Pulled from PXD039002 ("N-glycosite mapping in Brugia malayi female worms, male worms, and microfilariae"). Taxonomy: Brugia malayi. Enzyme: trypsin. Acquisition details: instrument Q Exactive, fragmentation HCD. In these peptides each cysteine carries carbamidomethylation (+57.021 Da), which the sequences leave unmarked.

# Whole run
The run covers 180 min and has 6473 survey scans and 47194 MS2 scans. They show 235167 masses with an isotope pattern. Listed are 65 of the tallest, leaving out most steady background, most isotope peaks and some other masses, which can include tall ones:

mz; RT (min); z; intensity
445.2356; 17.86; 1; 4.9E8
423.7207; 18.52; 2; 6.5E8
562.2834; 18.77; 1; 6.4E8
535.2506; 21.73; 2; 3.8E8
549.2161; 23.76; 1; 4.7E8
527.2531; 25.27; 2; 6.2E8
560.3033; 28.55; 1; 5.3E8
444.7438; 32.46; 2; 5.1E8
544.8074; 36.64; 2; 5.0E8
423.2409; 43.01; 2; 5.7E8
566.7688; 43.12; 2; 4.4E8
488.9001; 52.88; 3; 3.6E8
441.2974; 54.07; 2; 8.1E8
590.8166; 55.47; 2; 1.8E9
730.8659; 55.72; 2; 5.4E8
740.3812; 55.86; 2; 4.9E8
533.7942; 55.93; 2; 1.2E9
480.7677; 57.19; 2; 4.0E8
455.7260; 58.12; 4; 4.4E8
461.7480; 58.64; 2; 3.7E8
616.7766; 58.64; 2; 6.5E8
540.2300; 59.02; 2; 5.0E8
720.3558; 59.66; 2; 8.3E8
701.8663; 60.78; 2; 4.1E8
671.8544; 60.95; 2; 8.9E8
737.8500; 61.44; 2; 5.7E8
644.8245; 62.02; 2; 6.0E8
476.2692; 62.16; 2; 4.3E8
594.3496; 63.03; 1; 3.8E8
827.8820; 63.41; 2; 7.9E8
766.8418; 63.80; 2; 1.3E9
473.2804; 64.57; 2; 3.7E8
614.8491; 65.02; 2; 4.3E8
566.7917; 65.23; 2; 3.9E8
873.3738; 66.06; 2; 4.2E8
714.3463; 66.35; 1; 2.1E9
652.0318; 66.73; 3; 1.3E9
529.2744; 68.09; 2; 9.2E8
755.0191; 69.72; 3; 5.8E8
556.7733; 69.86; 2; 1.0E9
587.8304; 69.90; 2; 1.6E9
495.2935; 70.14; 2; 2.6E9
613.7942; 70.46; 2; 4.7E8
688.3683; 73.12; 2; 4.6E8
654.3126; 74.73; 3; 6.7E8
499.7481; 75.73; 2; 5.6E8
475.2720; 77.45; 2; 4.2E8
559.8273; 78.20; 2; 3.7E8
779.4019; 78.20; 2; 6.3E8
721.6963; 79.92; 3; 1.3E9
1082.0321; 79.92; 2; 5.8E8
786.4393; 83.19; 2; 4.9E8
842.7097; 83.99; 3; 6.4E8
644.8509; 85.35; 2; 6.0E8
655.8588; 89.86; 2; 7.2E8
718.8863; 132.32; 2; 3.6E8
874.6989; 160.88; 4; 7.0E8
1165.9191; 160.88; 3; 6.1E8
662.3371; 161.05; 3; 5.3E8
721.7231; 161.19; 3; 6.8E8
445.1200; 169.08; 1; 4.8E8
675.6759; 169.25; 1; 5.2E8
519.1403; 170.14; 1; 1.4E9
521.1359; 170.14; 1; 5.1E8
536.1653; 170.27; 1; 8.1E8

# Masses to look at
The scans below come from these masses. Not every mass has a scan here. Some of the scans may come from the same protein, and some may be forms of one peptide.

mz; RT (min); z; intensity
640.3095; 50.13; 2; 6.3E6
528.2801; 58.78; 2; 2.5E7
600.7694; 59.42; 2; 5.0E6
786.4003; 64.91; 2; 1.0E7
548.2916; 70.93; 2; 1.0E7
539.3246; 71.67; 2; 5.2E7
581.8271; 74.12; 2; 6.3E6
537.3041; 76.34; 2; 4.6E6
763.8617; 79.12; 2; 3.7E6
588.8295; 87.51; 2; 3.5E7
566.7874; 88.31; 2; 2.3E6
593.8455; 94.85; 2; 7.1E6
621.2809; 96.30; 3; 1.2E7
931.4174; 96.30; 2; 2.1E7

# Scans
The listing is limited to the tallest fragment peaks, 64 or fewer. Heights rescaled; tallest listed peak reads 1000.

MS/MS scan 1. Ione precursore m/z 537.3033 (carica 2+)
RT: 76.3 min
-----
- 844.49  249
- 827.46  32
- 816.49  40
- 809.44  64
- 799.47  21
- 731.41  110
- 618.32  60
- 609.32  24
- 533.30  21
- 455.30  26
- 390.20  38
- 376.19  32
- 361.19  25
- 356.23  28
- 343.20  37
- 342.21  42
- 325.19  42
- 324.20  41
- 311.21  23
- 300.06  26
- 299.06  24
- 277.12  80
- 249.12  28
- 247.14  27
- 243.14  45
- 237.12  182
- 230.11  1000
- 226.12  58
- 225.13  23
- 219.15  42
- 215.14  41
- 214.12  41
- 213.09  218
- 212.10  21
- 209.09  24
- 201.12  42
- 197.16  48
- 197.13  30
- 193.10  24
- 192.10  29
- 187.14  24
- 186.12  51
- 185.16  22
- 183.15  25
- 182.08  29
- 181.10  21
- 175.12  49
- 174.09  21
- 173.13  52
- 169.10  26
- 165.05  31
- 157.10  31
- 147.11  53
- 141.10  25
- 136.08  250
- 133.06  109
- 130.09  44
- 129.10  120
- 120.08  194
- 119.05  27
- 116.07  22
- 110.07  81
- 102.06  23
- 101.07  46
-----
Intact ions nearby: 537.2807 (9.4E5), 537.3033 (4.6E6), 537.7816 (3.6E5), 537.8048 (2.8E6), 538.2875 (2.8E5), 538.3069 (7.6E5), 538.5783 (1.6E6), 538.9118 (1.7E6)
Proposed peptide: KNVFEILPN
P(correct): 99%
From: Bm5853 (Bm5853, A0A1I9GDI3)
Annotated peaks:
  133.06 y1 +N
  230.11 y2 +P
  343.20 y3 +L
  243.14 b2 +KN
  342.21 b3 +V
  618.32 b5 +FE
  731.41 b6 +I
  844.49 b7 +L
  212.10 y2-18
  213.09 y2-17
  225.13 b2-18
  226.12 b2-17
  324.20 b3-18
  325.19 b3-17
  827.46 b7-17
  816.49 a7
  186.12 internal NV-28
  214.12 internal NV
  219.15 internal VF-28
  247.14 internal VF
  249.12 internal FE-28
  277.12 internal FE
  361.19 internal NVF
  376.19 internal VFE
  390.20 internal FEI
  102.06 imm E
  120.08 imm F

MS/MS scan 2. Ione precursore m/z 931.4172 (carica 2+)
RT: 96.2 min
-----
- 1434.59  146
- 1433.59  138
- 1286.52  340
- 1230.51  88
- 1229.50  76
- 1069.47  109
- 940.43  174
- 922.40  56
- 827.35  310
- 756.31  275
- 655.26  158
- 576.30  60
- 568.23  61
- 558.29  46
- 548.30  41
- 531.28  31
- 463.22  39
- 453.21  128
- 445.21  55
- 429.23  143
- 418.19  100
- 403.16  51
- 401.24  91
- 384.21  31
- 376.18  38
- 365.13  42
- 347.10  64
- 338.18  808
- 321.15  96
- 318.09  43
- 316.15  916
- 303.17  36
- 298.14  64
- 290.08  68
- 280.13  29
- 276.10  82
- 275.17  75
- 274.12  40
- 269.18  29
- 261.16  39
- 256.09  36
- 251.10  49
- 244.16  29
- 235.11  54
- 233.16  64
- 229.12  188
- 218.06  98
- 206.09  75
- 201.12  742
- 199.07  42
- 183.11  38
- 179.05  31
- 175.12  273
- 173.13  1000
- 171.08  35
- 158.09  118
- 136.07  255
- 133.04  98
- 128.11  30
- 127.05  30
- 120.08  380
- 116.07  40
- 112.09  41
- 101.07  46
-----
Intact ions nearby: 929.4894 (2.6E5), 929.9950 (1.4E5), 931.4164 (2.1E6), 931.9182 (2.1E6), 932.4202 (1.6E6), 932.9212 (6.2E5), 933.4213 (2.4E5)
Proposed peptide: SLDLFGCELATSDDYR
P(correct): 99%
From: Bm5853 (Bm5853, A0A1I9GDI3)
Annotated peaks:
  175.12 y1 +R
  338.18 y2 +Y
  453.21 y3 +D
  568.23 y4 +D
  655.26 y5 +S
  756.31 y6 +T
  827.35 y7 +A
  940.43 y8 +L
  1069.47 y9 +E
  1229.50 y10 +C
  1286.52 y11 +G
  1433.59 y12 +F
  201.12 b2 +SL
  316.15 b3 +D
  429.23 b4 +L
  576.30 b5 +F
  922.40 b8 +GCE
  158.09 y1-17
  321.15 y2-17
  183.11 b2-18
  298.14 b3-18
  558.29 b5-18
  173.13 a2
  401.24 a4
  548.30 a5
  218.06 internal GC
  229.12 internal LD
  233.16 internal LF-28
  261.16 internal LF
  290.08 internal CE
  318.09 internal SDD
  347.10 internal GCE
  365.13 internal FGC
  376.18 internal DLF
  403.16 internal CEL
  112.09 imm R-17
  120.08 imm F
  133.04 imm C(cam)
  136.07 imm Y
  1230.51 y10 M+1
  1434.59 y12 M+1

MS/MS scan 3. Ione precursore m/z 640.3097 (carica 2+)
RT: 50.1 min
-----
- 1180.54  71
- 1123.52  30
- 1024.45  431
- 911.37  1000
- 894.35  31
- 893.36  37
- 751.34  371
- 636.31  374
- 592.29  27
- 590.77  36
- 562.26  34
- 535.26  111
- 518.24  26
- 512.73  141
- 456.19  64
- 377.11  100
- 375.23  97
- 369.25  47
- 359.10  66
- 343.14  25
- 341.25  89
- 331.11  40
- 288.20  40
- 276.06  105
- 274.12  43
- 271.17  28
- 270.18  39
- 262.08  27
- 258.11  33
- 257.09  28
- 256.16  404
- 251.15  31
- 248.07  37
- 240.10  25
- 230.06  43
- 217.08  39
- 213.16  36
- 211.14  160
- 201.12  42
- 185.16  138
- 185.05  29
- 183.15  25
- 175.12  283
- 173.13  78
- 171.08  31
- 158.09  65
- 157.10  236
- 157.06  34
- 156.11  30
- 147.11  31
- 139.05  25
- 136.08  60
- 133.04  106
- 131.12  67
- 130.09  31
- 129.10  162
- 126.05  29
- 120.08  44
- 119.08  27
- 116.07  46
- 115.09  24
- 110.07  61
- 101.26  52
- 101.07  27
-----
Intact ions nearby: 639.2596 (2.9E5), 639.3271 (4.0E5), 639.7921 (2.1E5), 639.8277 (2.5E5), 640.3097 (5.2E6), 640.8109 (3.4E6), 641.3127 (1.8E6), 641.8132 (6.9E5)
Proposed peptide: VGVICDTCSIR
P(correct): 99%
From: Innexin (Bma-inx-12, A0A4E9FVW7)
Annotated peaks:
  175.12 y1 +R
  288.20 y2 +I
  375.23 y3 +S
  535.26 y4 +C
  636.31 y5 +T
  751.34 y6 +D
  911.37 y7 +C
  456.19 y7^2
  1024.45 y8 +I
  512.73 y8^2
  1123.52 y9 +V
  562.26 y9^2
  1180.54 y10 +G
  590.77 y10^2
  157.10 b2 +VG
  256.16 b3 +V
  369.25 b4 +I
  158.09 y1-17
  271.17 y2-17
  518.24 y4-17
  893.36 y7-18
  894.35 y7-17
  129.10 a2
  341.25 a4
  173.13 internal SI-28
  185.16 internal VI-28
  201.12 internal SI
  213.16 internal VI
  217.08 internal DT
  230.06 internal CS-18
  248.07 internal CS
  262.08 internal TC
  270.18 internal GVI
  274.12 internal IC
  276.06 internal CD
  359.10 internal CDT-18
  377.11 internal CDT
  133.04 imm C(cam)

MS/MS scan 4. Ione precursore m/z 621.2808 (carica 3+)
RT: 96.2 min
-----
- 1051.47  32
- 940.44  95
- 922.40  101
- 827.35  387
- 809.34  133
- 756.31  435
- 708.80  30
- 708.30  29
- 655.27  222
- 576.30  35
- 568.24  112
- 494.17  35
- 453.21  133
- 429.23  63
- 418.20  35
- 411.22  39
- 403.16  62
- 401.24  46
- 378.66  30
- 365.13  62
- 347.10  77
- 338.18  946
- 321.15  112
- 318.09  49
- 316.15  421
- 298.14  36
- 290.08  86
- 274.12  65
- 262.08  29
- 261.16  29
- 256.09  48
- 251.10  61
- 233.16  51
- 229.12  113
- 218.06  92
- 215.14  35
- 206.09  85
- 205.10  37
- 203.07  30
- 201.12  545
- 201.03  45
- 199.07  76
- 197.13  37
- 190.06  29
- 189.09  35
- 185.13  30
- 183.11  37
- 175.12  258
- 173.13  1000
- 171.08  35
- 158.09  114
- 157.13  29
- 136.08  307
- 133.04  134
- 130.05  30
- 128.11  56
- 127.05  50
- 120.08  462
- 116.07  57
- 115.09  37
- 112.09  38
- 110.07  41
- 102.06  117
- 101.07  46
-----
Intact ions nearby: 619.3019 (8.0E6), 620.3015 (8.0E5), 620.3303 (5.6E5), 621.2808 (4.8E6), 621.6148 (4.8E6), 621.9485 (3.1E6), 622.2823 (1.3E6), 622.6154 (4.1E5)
The same neutral mass as scan 2, at another charge and at about the same time. The peaks in common include scan 2's y1, y2, y3, y4, y5, y6, y7 and y8.
Proposed peptide: SLDLFGCELATSDDYR
P(correct): 99%
From: Bm5853 (Bm5853, A0A1I9GDI3)
Annotated peaks:
  175.12 y1 +R
  338.18 y2 +Y
  453.21 y3 +D
  568.24 y4 +D
  655.27 y5 +S
  756.31 y6 +T
  378.66 y6^2
  827.35 y7 +A
  940.44 y8 +L
  201.12 b2 +SL
  316.15 b3 +D
  429.23 b4 +L
  576.30 b5 +F
  922.40 b8 +GCE
  158.09 y1-17
  321.15 y2-17
  809.34 y7-18
  1051.47 y9-18
  708.30 y12-18^2
  183.11 b2-18
  298.14 b3-18
  411.22 b4-18
  173.13 a2
  401.24 a4
  157.13 internal LA-28
  171.08 internal TS-18
  185.13 internal LA
  189.09 internal TS
  190.06 internal GC-28
  203.07 internal SD
  205.10 internal FG
  218.06 internal GC
  229.12 internal LD
  233.16 internal LF-28
  261.16 internal LF
  262.08 internal CE-28
  290.08 internal CE
  318.09 internal SDD
  347.10 internal GCE
  365.13 internal FGC
  403.16 internal CEL
  494.17 internal FGCE
  102.06 imm E
  112.09 imm R-17
  120.08 imm F
  133.04 imm C(cam)
  136.08 imm Y
  708.80 y12-18^2 M+1

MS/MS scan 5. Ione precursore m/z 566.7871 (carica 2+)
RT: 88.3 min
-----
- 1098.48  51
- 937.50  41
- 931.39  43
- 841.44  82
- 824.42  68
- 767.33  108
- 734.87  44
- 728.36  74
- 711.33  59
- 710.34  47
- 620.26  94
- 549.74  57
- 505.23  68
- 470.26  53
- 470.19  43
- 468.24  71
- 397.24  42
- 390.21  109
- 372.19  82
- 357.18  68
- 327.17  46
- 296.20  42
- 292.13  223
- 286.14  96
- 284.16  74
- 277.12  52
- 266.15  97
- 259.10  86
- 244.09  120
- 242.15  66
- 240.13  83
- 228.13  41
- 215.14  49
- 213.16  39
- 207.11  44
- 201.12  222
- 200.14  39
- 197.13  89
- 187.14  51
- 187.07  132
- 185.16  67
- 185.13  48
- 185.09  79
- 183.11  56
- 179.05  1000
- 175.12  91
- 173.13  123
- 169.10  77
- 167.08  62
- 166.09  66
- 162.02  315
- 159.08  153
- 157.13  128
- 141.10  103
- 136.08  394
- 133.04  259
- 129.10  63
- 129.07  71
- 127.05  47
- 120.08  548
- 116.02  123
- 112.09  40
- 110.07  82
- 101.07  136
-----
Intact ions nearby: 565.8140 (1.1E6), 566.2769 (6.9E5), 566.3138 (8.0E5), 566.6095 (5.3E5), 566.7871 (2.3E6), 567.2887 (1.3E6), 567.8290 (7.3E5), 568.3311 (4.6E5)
Proposed peptide: ISGNLDQLLC
P(correct): 99%
From: Bm5853 (Bm5853, A0A1I9GDI3)
Annotated peaks:
  179.05 y1 +C
  292.13 y2 +L
  201.12 b2 +IS
  372.19 b4 +GN
  728.36 b7 +LDQ
  841.44 b8 +L
  183.11 b2-18
  240.13 b3-18
  468.24 b5-17
  710.34 b7-18
  711.33 b7-17
  824.42 b8-17
  937.50 b9-17
  173.13 a2
  259.10 internal SGN
  357.18 internal LDQ
  470.26 internal LDQL
  101.07 imm Q
  133.04 imm C(cam)

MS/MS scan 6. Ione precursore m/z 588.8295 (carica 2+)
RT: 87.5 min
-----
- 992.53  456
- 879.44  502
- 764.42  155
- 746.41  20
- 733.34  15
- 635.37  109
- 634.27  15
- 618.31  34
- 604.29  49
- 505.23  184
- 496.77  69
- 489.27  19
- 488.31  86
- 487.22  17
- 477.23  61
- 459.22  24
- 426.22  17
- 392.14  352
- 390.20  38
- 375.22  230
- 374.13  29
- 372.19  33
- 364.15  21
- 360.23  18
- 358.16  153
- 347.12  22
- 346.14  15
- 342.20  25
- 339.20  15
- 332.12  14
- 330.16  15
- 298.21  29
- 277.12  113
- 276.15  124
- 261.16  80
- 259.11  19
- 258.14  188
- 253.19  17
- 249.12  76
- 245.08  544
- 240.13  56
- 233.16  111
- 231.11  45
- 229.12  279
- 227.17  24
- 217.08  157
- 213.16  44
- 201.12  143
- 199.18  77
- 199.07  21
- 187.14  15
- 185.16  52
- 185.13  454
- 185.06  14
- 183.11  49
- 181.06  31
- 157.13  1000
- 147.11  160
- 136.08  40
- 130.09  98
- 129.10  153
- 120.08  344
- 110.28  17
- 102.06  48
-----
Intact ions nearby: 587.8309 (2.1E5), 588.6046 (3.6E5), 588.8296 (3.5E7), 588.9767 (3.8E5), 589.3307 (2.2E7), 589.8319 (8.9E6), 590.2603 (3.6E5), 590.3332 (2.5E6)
Proposed peptide: ALIDEFIVEK
P(correct): 99%
From: Innexin (Bma-inx-12, A0A4E9FVW7)
Annotated peaks:
  147.11 y1 +K
  276.15 y2 +E
  375.22 y3 +V
  488.31 y4 +I
  635.37 y5 +F
  764.42 y6 +E
  879.44 y7 +D
  992.53 y8 +I
  496.77 y8^2
  185.13 b2 +AL
  298.21 b3 +I
  129.10 y1-18
  130.09 y1-17
  258.14 y2-18
  746.41 y6-18
  157.13 a2
  185.16 internal IV-28
  199.18 internal LI-28
  201.12 internal ID-28
  213.16 internal IV
  217.08 internal DE-28
  227.17 internal LI
  229.12 internal ID
  233.16 internal FI-28
  245.08 internal DE
  249.12 internal EF-28
  259.11 internal EF-18
  261.16 internal FI
  277.12 internal EF
  342.20 internal LID
  358.16 internal IDE
  360.23 internal FIV
  372.19 internal EFI-18
  374.13 internal DEF-18
  390.20 internal EFI
  392.14 internal DEF
  489.27 internal EFIV
  505.23 internal IDEF
  102.06 imm E
  120.08 imm F

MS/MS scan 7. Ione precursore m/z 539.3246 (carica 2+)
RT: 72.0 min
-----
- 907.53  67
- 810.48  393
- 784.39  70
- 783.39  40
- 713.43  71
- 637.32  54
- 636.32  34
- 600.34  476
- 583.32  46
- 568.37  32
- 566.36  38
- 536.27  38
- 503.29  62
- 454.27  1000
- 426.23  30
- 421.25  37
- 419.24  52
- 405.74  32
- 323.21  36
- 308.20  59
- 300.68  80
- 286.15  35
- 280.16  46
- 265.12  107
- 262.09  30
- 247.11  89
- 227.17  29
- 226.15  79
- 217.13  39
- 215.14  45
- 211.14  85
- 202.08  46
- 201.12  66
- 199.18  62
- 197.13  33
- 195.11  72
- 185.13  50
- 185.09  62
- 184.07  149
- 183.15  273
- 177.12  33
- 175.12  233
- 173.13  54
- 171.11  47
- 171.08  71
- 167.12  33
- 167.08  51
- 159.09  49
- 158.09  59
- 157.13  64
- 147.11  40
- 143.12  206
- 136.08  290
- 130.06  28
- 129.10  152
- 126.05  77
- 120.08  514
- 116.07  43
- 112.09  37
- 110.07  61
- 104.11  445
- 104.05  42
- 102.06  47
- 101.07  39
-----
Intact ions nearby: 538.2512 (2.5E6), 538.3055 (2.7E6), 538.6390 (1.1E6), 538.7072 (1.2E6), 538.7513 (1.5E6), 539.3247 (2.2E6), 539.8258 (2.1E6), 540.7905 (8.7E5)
Proposed peptide: GLPPLPSLQR
P(correct): 99%
From: Bm5853 (Bm5853, A0A1I9GDI3)
Annotated peaks:
  175.12 y1 +R
  503.29 y4 +SLQ
  600.34 y5 +P
  300.68 y5^2
  713.43 y6 +L
  810.48 y7 +P
  405.74 y7^2
  907.53 y8 +P
  454.27 y8^2
  171.11 b2 +GL
  158.09 y1-17
  286.15 y2-17
  583.32 y5-17
  143.12 a2
  167.08 internal PS-18
  167.12 internal PP-28
  173.13 internal SL-28
  183.15 internal LP-28
  185.09 internal PS
  195.11 internal PP
  201.12 internal SL
  211.14 internal LP
  308.20 internal LPP
  426.23 internal PSLQ
  101.07 imm Q
  112.09 imm R-17

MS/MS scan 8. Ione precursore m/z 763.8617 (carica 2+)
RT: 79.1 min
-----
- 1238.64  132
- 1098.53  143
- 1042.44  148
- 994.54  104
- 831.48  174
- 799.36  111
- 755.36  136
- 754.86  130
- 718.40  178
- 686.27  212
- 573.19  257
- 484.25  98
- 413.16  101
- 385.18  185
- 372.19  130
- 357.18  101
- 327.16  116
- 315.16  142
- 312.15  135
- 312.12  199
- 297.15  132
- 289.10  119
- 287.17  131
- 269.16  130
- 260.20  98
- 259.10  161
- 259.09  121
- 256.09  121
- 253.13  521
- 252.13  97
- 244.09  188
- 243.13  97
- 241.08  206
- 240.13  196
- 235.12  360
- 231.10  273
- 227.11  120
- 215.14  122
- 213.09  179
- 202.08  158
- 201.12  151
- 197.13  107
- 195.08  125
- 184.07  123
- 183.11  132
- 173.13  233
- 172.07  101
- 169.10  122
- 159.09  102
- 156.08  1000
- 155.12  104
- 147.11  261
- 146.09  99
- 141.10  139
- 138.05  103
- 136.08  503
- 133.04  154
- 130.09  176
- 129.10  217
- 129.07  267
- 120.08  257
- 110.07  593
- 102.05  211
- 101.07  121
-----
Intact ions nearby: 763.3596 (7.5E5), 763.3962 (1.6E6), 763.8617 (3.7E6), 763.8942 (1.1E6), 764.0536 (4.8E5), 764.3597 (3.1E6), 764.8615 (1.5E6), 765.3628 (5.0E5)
Against scan 5, the neutral mass is about 394.15 Da heavier. Shared peaks include scan 5's b2 and b4. Moved by the same mass: scan 5's y1 to 573.19 (y4 here), y2 to 686.27 (y5 here).
Proposed peptide: ISGNLDQLLCCPH
P(correct): 99%
From: Bm5853 (Bm5853, A0A1I9GDI3)
Annotated peaks:
  156.08 y1 +H
  253.13 y2 +P
  413.16 y3 +C
  573.19 y4 +C
  686.27 y5 +L
  799.36 y6 +L
  1042.44 y8 +DQ
  201.12 b2 +IS
  372.19 b4 +GN
  235.12 y2-18
  183.11 b2-18
  240.13 b3-18
  173.13 a2
  259.10 internal SGN
  357.18 internal LDQ
  101.07 imm Q
  110.07 imm H
  133.04 imm C(cam)

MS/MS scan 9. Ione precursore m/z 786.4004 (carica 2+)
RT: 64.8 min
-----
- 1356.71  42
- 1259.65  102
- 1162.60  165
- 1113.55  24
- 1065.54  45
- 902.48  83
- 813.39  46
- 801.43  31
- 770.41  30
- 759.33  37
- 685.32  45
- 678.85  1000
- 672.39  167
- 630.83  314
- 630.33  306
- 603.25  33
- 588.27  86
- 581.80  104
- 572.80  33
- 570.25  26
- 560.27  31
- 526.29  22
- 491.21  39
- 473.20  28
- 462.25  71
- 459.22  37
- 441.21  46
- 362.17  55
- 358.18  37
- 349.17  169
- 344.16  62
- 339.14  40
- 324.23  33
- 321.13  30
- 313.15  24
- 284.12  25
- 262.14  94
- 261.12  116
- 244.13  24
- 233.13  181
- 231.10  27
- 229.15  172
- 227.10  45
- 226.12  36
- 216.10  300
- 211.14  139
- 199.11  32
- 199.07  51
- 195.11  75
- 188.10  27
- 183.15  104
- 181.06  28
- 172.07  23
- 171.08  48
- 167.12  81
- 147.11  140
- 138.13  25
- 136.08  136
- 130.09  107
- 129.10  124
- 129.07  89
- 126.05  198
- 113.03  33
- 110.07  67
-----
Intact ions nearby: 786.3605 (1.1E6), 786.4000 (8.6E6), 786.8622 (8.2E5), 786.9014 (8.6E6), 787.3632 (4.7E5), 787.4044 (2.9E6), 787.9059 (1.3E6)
Proposed peptide: TNPPPYTEPLLSDK
P(correct): 99%
From: Innexin (Bma-inx-12, A0A4E9FVW7)
Annotated peaks:
  147.11 y1 +K
  262.14 y2 +D
  349.17 y3 +S
  462.25 y4 +L
  672.39 y6 +PL
  801.43 y7 +E
  902.48 y8 +T
  1065.54 y9 +Y
  1162.60 y10 +P
  581.80 y10^2
  1259.65 y11 +P
  630.33 y11^2
  1356.71 y12 +P
  678.85 y12^2
  216.10 b2 +TN
  313.15 b3 +P
  129.10 y1-18
  130.09 y1-17
  244.13 y2-18
  572.80 y10-18^2
  199.07 b2-17
  188.10 a2
  167.12 internal PP-28
  183.15 internal PL-28
  195.11 internal PP
  199.11 internal EP-28
  211.14 internal PL
  227.10 internal EP
  231.10 internal TE
  233.13 internal PY-28
  261.12 internal PY
  324.23 internal PLL
  344.16 internal PYT-18
  358.18 internal PPY
  362.17 internal PYT
  459.22 internal PPYT
  491.21 internal PYTE
  526.29 internal PLLSD
  588.27 internal PPYTE
  685.32 internal PPPYTE
  136.08 imm Y
  630.83 y11^2 M+1

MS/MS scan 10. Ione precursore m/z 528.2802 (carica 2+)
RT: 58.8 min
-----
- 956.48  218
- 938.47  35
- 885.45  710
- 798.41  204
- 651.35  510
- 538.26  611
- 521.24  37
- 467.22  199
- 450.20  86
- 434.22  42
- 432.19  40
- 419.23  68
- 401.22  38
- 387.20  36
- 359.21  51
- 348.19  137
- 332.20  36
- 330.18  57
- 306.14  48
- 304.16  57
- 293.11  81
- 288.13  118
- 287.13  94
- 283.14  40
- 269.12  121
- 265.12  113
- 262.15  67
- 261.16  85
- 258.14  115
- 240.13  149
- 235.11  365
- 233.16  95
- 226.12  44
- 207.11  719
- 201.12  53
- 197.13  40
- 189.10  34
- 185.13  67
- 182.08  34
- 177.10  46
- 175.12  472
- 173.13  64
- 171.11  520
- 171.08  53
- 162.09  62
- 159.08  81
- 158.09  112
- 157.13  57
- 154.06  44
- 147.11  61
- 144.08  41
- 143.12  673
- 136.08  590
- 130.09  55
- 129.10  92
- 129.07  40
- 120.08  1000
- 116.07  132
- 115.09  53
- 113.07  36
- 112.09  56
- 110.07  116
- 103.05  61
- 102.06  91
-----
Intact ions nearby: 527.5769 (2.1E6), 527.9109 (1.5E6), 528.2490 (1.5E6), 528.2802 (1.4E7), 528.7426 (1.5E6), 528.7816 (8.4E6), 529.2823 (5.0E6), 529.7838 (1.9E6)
Proposed peptide: VASFLAYER
P(correct): 99%
From: Innexin (Bma-inx-12, A0A4E9FVW7)
Annotated peaks:
  175.12 y1 +R
  304.16 y2 +E
  467.22 y3 +Y
  538.26 y4 +A
  651.35 y5 +L
  798.41 y6 +F
  885.45 y7 +S
  956.48 y8 +A
  171.11 b2 +VA
  258.14 b3 +S
  158.09 y1-17
  287.13 y2-17
  450.20 y3-17
  521.24 y4-17
  434.22 y7-18^2
  938.47 y8-18
  240.13 b3-18
  387.20 b4-18
  143.12 a2
  157.13 internal LA-28
  159.08 internal AS
  185.13 internal LA
  207.11 internal SF-28
  233.16 internal FL-28
  235.11 internal SF
  261.16 internal FL
  265.12 internal YE-28
  288.13 internal ASF-18
  293.11 internal YE
  306.14 internal ASF
  330.18 internal SFL-18
  332.20 internal FLA
  348.19 internal SFL
  419.23 internal ASFL
  102.06 imm E
  112.09 imm R-17
  120.08 imm F
  136.08 imm Y

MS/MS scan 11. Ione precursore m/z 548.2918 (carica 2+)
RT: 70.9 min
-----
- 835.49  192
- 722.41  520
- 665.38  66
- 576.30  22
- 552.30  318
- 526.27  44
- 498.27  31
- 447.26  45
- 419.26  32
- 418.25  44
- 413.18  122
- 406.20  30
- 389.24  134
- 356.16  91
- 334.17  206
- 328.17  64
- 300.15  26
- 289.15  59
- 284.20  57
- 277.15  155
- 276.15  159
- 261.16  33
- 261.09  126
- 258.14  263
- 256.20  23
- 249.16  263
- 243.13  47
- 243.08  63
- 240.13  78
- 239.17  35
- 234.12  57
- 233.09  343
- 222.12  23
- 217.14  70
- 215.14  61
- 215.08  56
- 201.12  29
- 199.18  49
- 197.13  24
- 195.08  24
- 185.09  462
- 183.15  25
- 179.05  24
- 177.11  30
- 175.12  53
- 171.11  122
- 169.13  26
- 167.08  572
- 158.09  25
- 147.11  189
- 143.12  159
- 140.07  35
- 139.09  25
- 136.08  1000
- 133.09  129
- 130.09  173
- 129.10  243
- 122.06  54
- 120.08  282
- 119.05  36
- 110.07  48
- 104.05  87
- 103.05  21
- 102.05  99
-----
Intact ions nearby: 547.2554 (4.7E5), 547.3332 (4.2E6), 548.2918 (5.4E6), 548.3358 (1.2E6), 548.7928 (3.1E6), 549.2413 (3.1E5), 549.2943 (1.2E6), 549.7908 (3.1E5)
Proposed peptide: EMIGIYLEK
P(correct): 99%
From: Innexin (Bma-inx-12, A0A4E9FVW7)
Annotated peaks:
  147.11 y1 +K
  276.15 y2 +E
  389.24 y3 +L
  552.30 y4 +Y
  665.38 y5 +I
  722.41 y6 +G
  835.49 y7 +I
  418.25 y7^2
  261.09 b2 +EM
  129.10 y1-18
  130.09 y1-17
  258.14 y2-18
  243.08 b2-18
  356.16 b3-18
  413.18 b4-18
  526.27 b5-18
  102.05 a1
  233.09 a2
  143.12 internal IG-28
  171.11 internal IG
  215.14 internal LE-28
  243.13 internal LE
  249.16 internal IY-28
  277.15 internal IY
  284.20 internal IGI
  334.17 internal GIY
  406.20 internal YLE
  447.26 internal IGIY
  104.05 imm M
  136.08 imm Y

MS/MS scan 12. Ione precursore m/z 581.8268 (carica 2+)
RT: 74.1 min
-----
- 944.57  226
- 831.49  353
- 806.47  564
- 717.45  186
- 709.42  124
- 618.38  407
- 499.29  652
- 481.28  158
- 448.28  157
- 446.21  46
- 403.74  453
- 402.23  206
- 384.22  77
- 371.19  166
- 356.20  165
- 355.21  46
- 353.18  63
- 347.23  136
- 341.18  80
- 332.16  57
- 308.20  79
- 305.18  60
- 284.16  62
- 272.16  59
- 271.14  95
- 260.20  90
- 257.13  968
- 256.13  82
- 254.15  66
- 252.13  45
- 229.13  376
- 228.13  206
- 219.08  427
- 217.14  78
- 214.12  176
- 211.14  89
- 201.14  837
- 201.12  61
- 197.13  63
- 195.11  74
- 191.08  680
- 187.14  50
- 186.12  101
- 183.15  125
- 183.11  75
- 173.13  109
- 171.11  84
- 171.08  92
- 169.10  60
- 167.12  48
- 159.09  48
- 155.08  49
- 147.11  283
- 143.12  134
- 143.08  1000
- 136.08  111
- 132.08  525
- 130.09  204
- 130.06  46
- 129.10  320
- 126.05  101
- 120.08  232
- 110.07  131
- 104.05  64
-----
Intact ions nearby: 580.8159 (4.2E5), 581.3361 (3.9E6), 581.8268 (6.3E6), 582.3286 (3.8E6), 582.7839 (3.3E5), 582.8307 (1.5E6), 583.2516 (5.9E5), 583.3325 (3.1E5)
Proposed peptide: SMINVGLTSLK
P(correct): 99%
From: Bm5853 (Bm5853, A0A1I9GDI3)
Annotated peaks:
  147.11 y1 +K
  260.20 y2 +L
  347.23 y3 +S
  448.28 y4 +T
  618.38 y6 +GL
  717.45 y7 +V
  831.49 y8 +N
  944.57 y9 +I
  219.08 b2 +SM
  332.16 b3 +I
  446.21 b4 +N
  129.10 y1-18
  130.09 y1-17
  191.08 a2
  254.15 internal GLT-18
  271.14 internal NVG
  272.16 internal GLT
  384.22 internal INVG
  104.05 imm M

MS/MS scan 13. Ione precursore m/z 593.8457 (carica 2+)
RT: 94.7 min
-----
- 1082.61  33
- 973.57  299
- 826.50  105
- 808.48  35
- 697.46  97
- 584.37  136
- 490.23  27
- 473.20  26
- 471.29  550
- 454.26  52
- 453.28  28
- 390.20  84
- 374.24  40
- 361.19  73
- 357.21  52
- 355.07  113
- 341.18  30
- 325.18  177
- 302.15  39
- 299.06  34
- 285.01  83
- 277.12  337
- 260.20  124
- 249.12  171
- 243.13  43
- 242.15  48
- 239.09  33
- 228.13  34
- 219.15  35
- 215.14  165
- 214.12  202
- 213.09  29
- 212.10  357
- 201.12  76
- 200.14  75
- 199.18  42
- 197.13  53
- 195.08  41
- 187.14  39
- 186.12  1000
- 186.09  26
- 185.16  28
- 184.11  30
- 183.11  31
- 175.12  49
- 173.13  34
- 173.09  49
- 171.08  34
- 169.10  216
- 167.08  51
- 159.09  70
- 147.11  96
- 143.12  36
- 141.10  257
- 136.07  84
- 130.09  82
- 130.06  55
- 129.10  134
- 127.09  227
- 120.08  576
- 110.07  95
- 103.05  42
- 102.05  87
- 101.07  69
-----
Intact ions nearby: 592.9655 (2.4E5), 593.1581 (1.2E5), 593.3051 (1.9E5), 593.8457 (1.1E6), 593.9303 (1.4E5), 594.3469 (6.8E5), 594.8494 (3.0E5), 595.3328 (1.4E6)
Proposed peptide: NVFEILPNLK
P(correct): 99%
From: Bm5853 (Bm5853, A0A1I9GDI3)
Annotated peaks:
  147.11 y1 +K
  260.20 y2 +L
  374.24 y3 +N
  471.29 y4 +P
  584.37 y5 +L
  697.46 y6 +I
  826.50 y7 +E
  973.57 y8 +F
  214.12 b2 +NV
  361.19 b3 +F
  490.23 b4 +E
  129.10 y1-18
  130.09 y1-17
  357.21 y3-17
  453.28 y4-18
  454.26 y4-17
  808.48 y7-18
  473.20 b4-17
  186.12 a2
  184.11 internal PN-28
  200.14 internal NL-28
  212.10 internal PN
  215.14 internal EI-28
  228.13 internal NL
  243.13 internal EI
  249.12 internal FE-28
  277.12 internal FE
  325.18 internal LPN
  390.20 internal FEI
  102.05 imm E
  120.08 imm F

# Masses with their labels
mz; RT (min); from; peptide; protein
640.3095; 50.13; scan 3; VGVICDTCSIR; Bma-inx-12
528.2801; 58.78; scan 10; VASFLAYER; Bma-inx-12
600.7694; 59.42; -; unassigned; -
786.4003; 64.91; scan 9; TNPPPYTEPLLSDK; Bma-inx-12
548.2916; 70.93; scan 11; EMIGIYLEK; Bma-inx-12
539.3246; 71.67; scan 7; GLPPLPSLQR; Bm5853 (A0A1I9GDI3)
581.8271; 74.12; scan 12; SMINVGLTSLK; Bm5853 (A0A1I9GDI3)
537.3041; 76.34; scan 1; KNVFEILPN; Bm5853 (A0A1I9GDI3)
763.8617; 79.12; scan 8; ISGNLDQLLCCPH; Bm5853 (A0A1I9GDI3)
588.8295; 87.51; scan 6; ALIDEFIVEK; Bma-inx-12
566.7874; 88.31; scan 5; ISGNLDQLLC; Bm5853 (A0A1I9GDI3)
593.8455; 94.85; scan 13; NVFEILPNLK; Bm5853 (A0A1I9GDI3)
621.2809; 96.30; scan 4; SLDLFGCELATSDDYR; Bm5853 (A0A1I9GDI3)
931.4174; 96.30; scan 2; SLDLFGCELATSDDYR; Bm5853 (A0A1I9GDI3)

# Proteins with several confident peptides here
- Scans 1, 2, 4, 5, 7, 8, 12 and 13: 7 peptides of Bm5853 (Bm5853, A0A1I9GDI3). These scans cover residues 75-95, 103-115 and 143-169 of its 279 residues.
- Scans 3, 6, 9, 10 and 11: 5 peptides of Innexin (Bma-inx-12, A0A4E9FVW7). These scans cover residues 144-154, 169-177, 318-326, 339-348 and 385-398 of its 408 residues.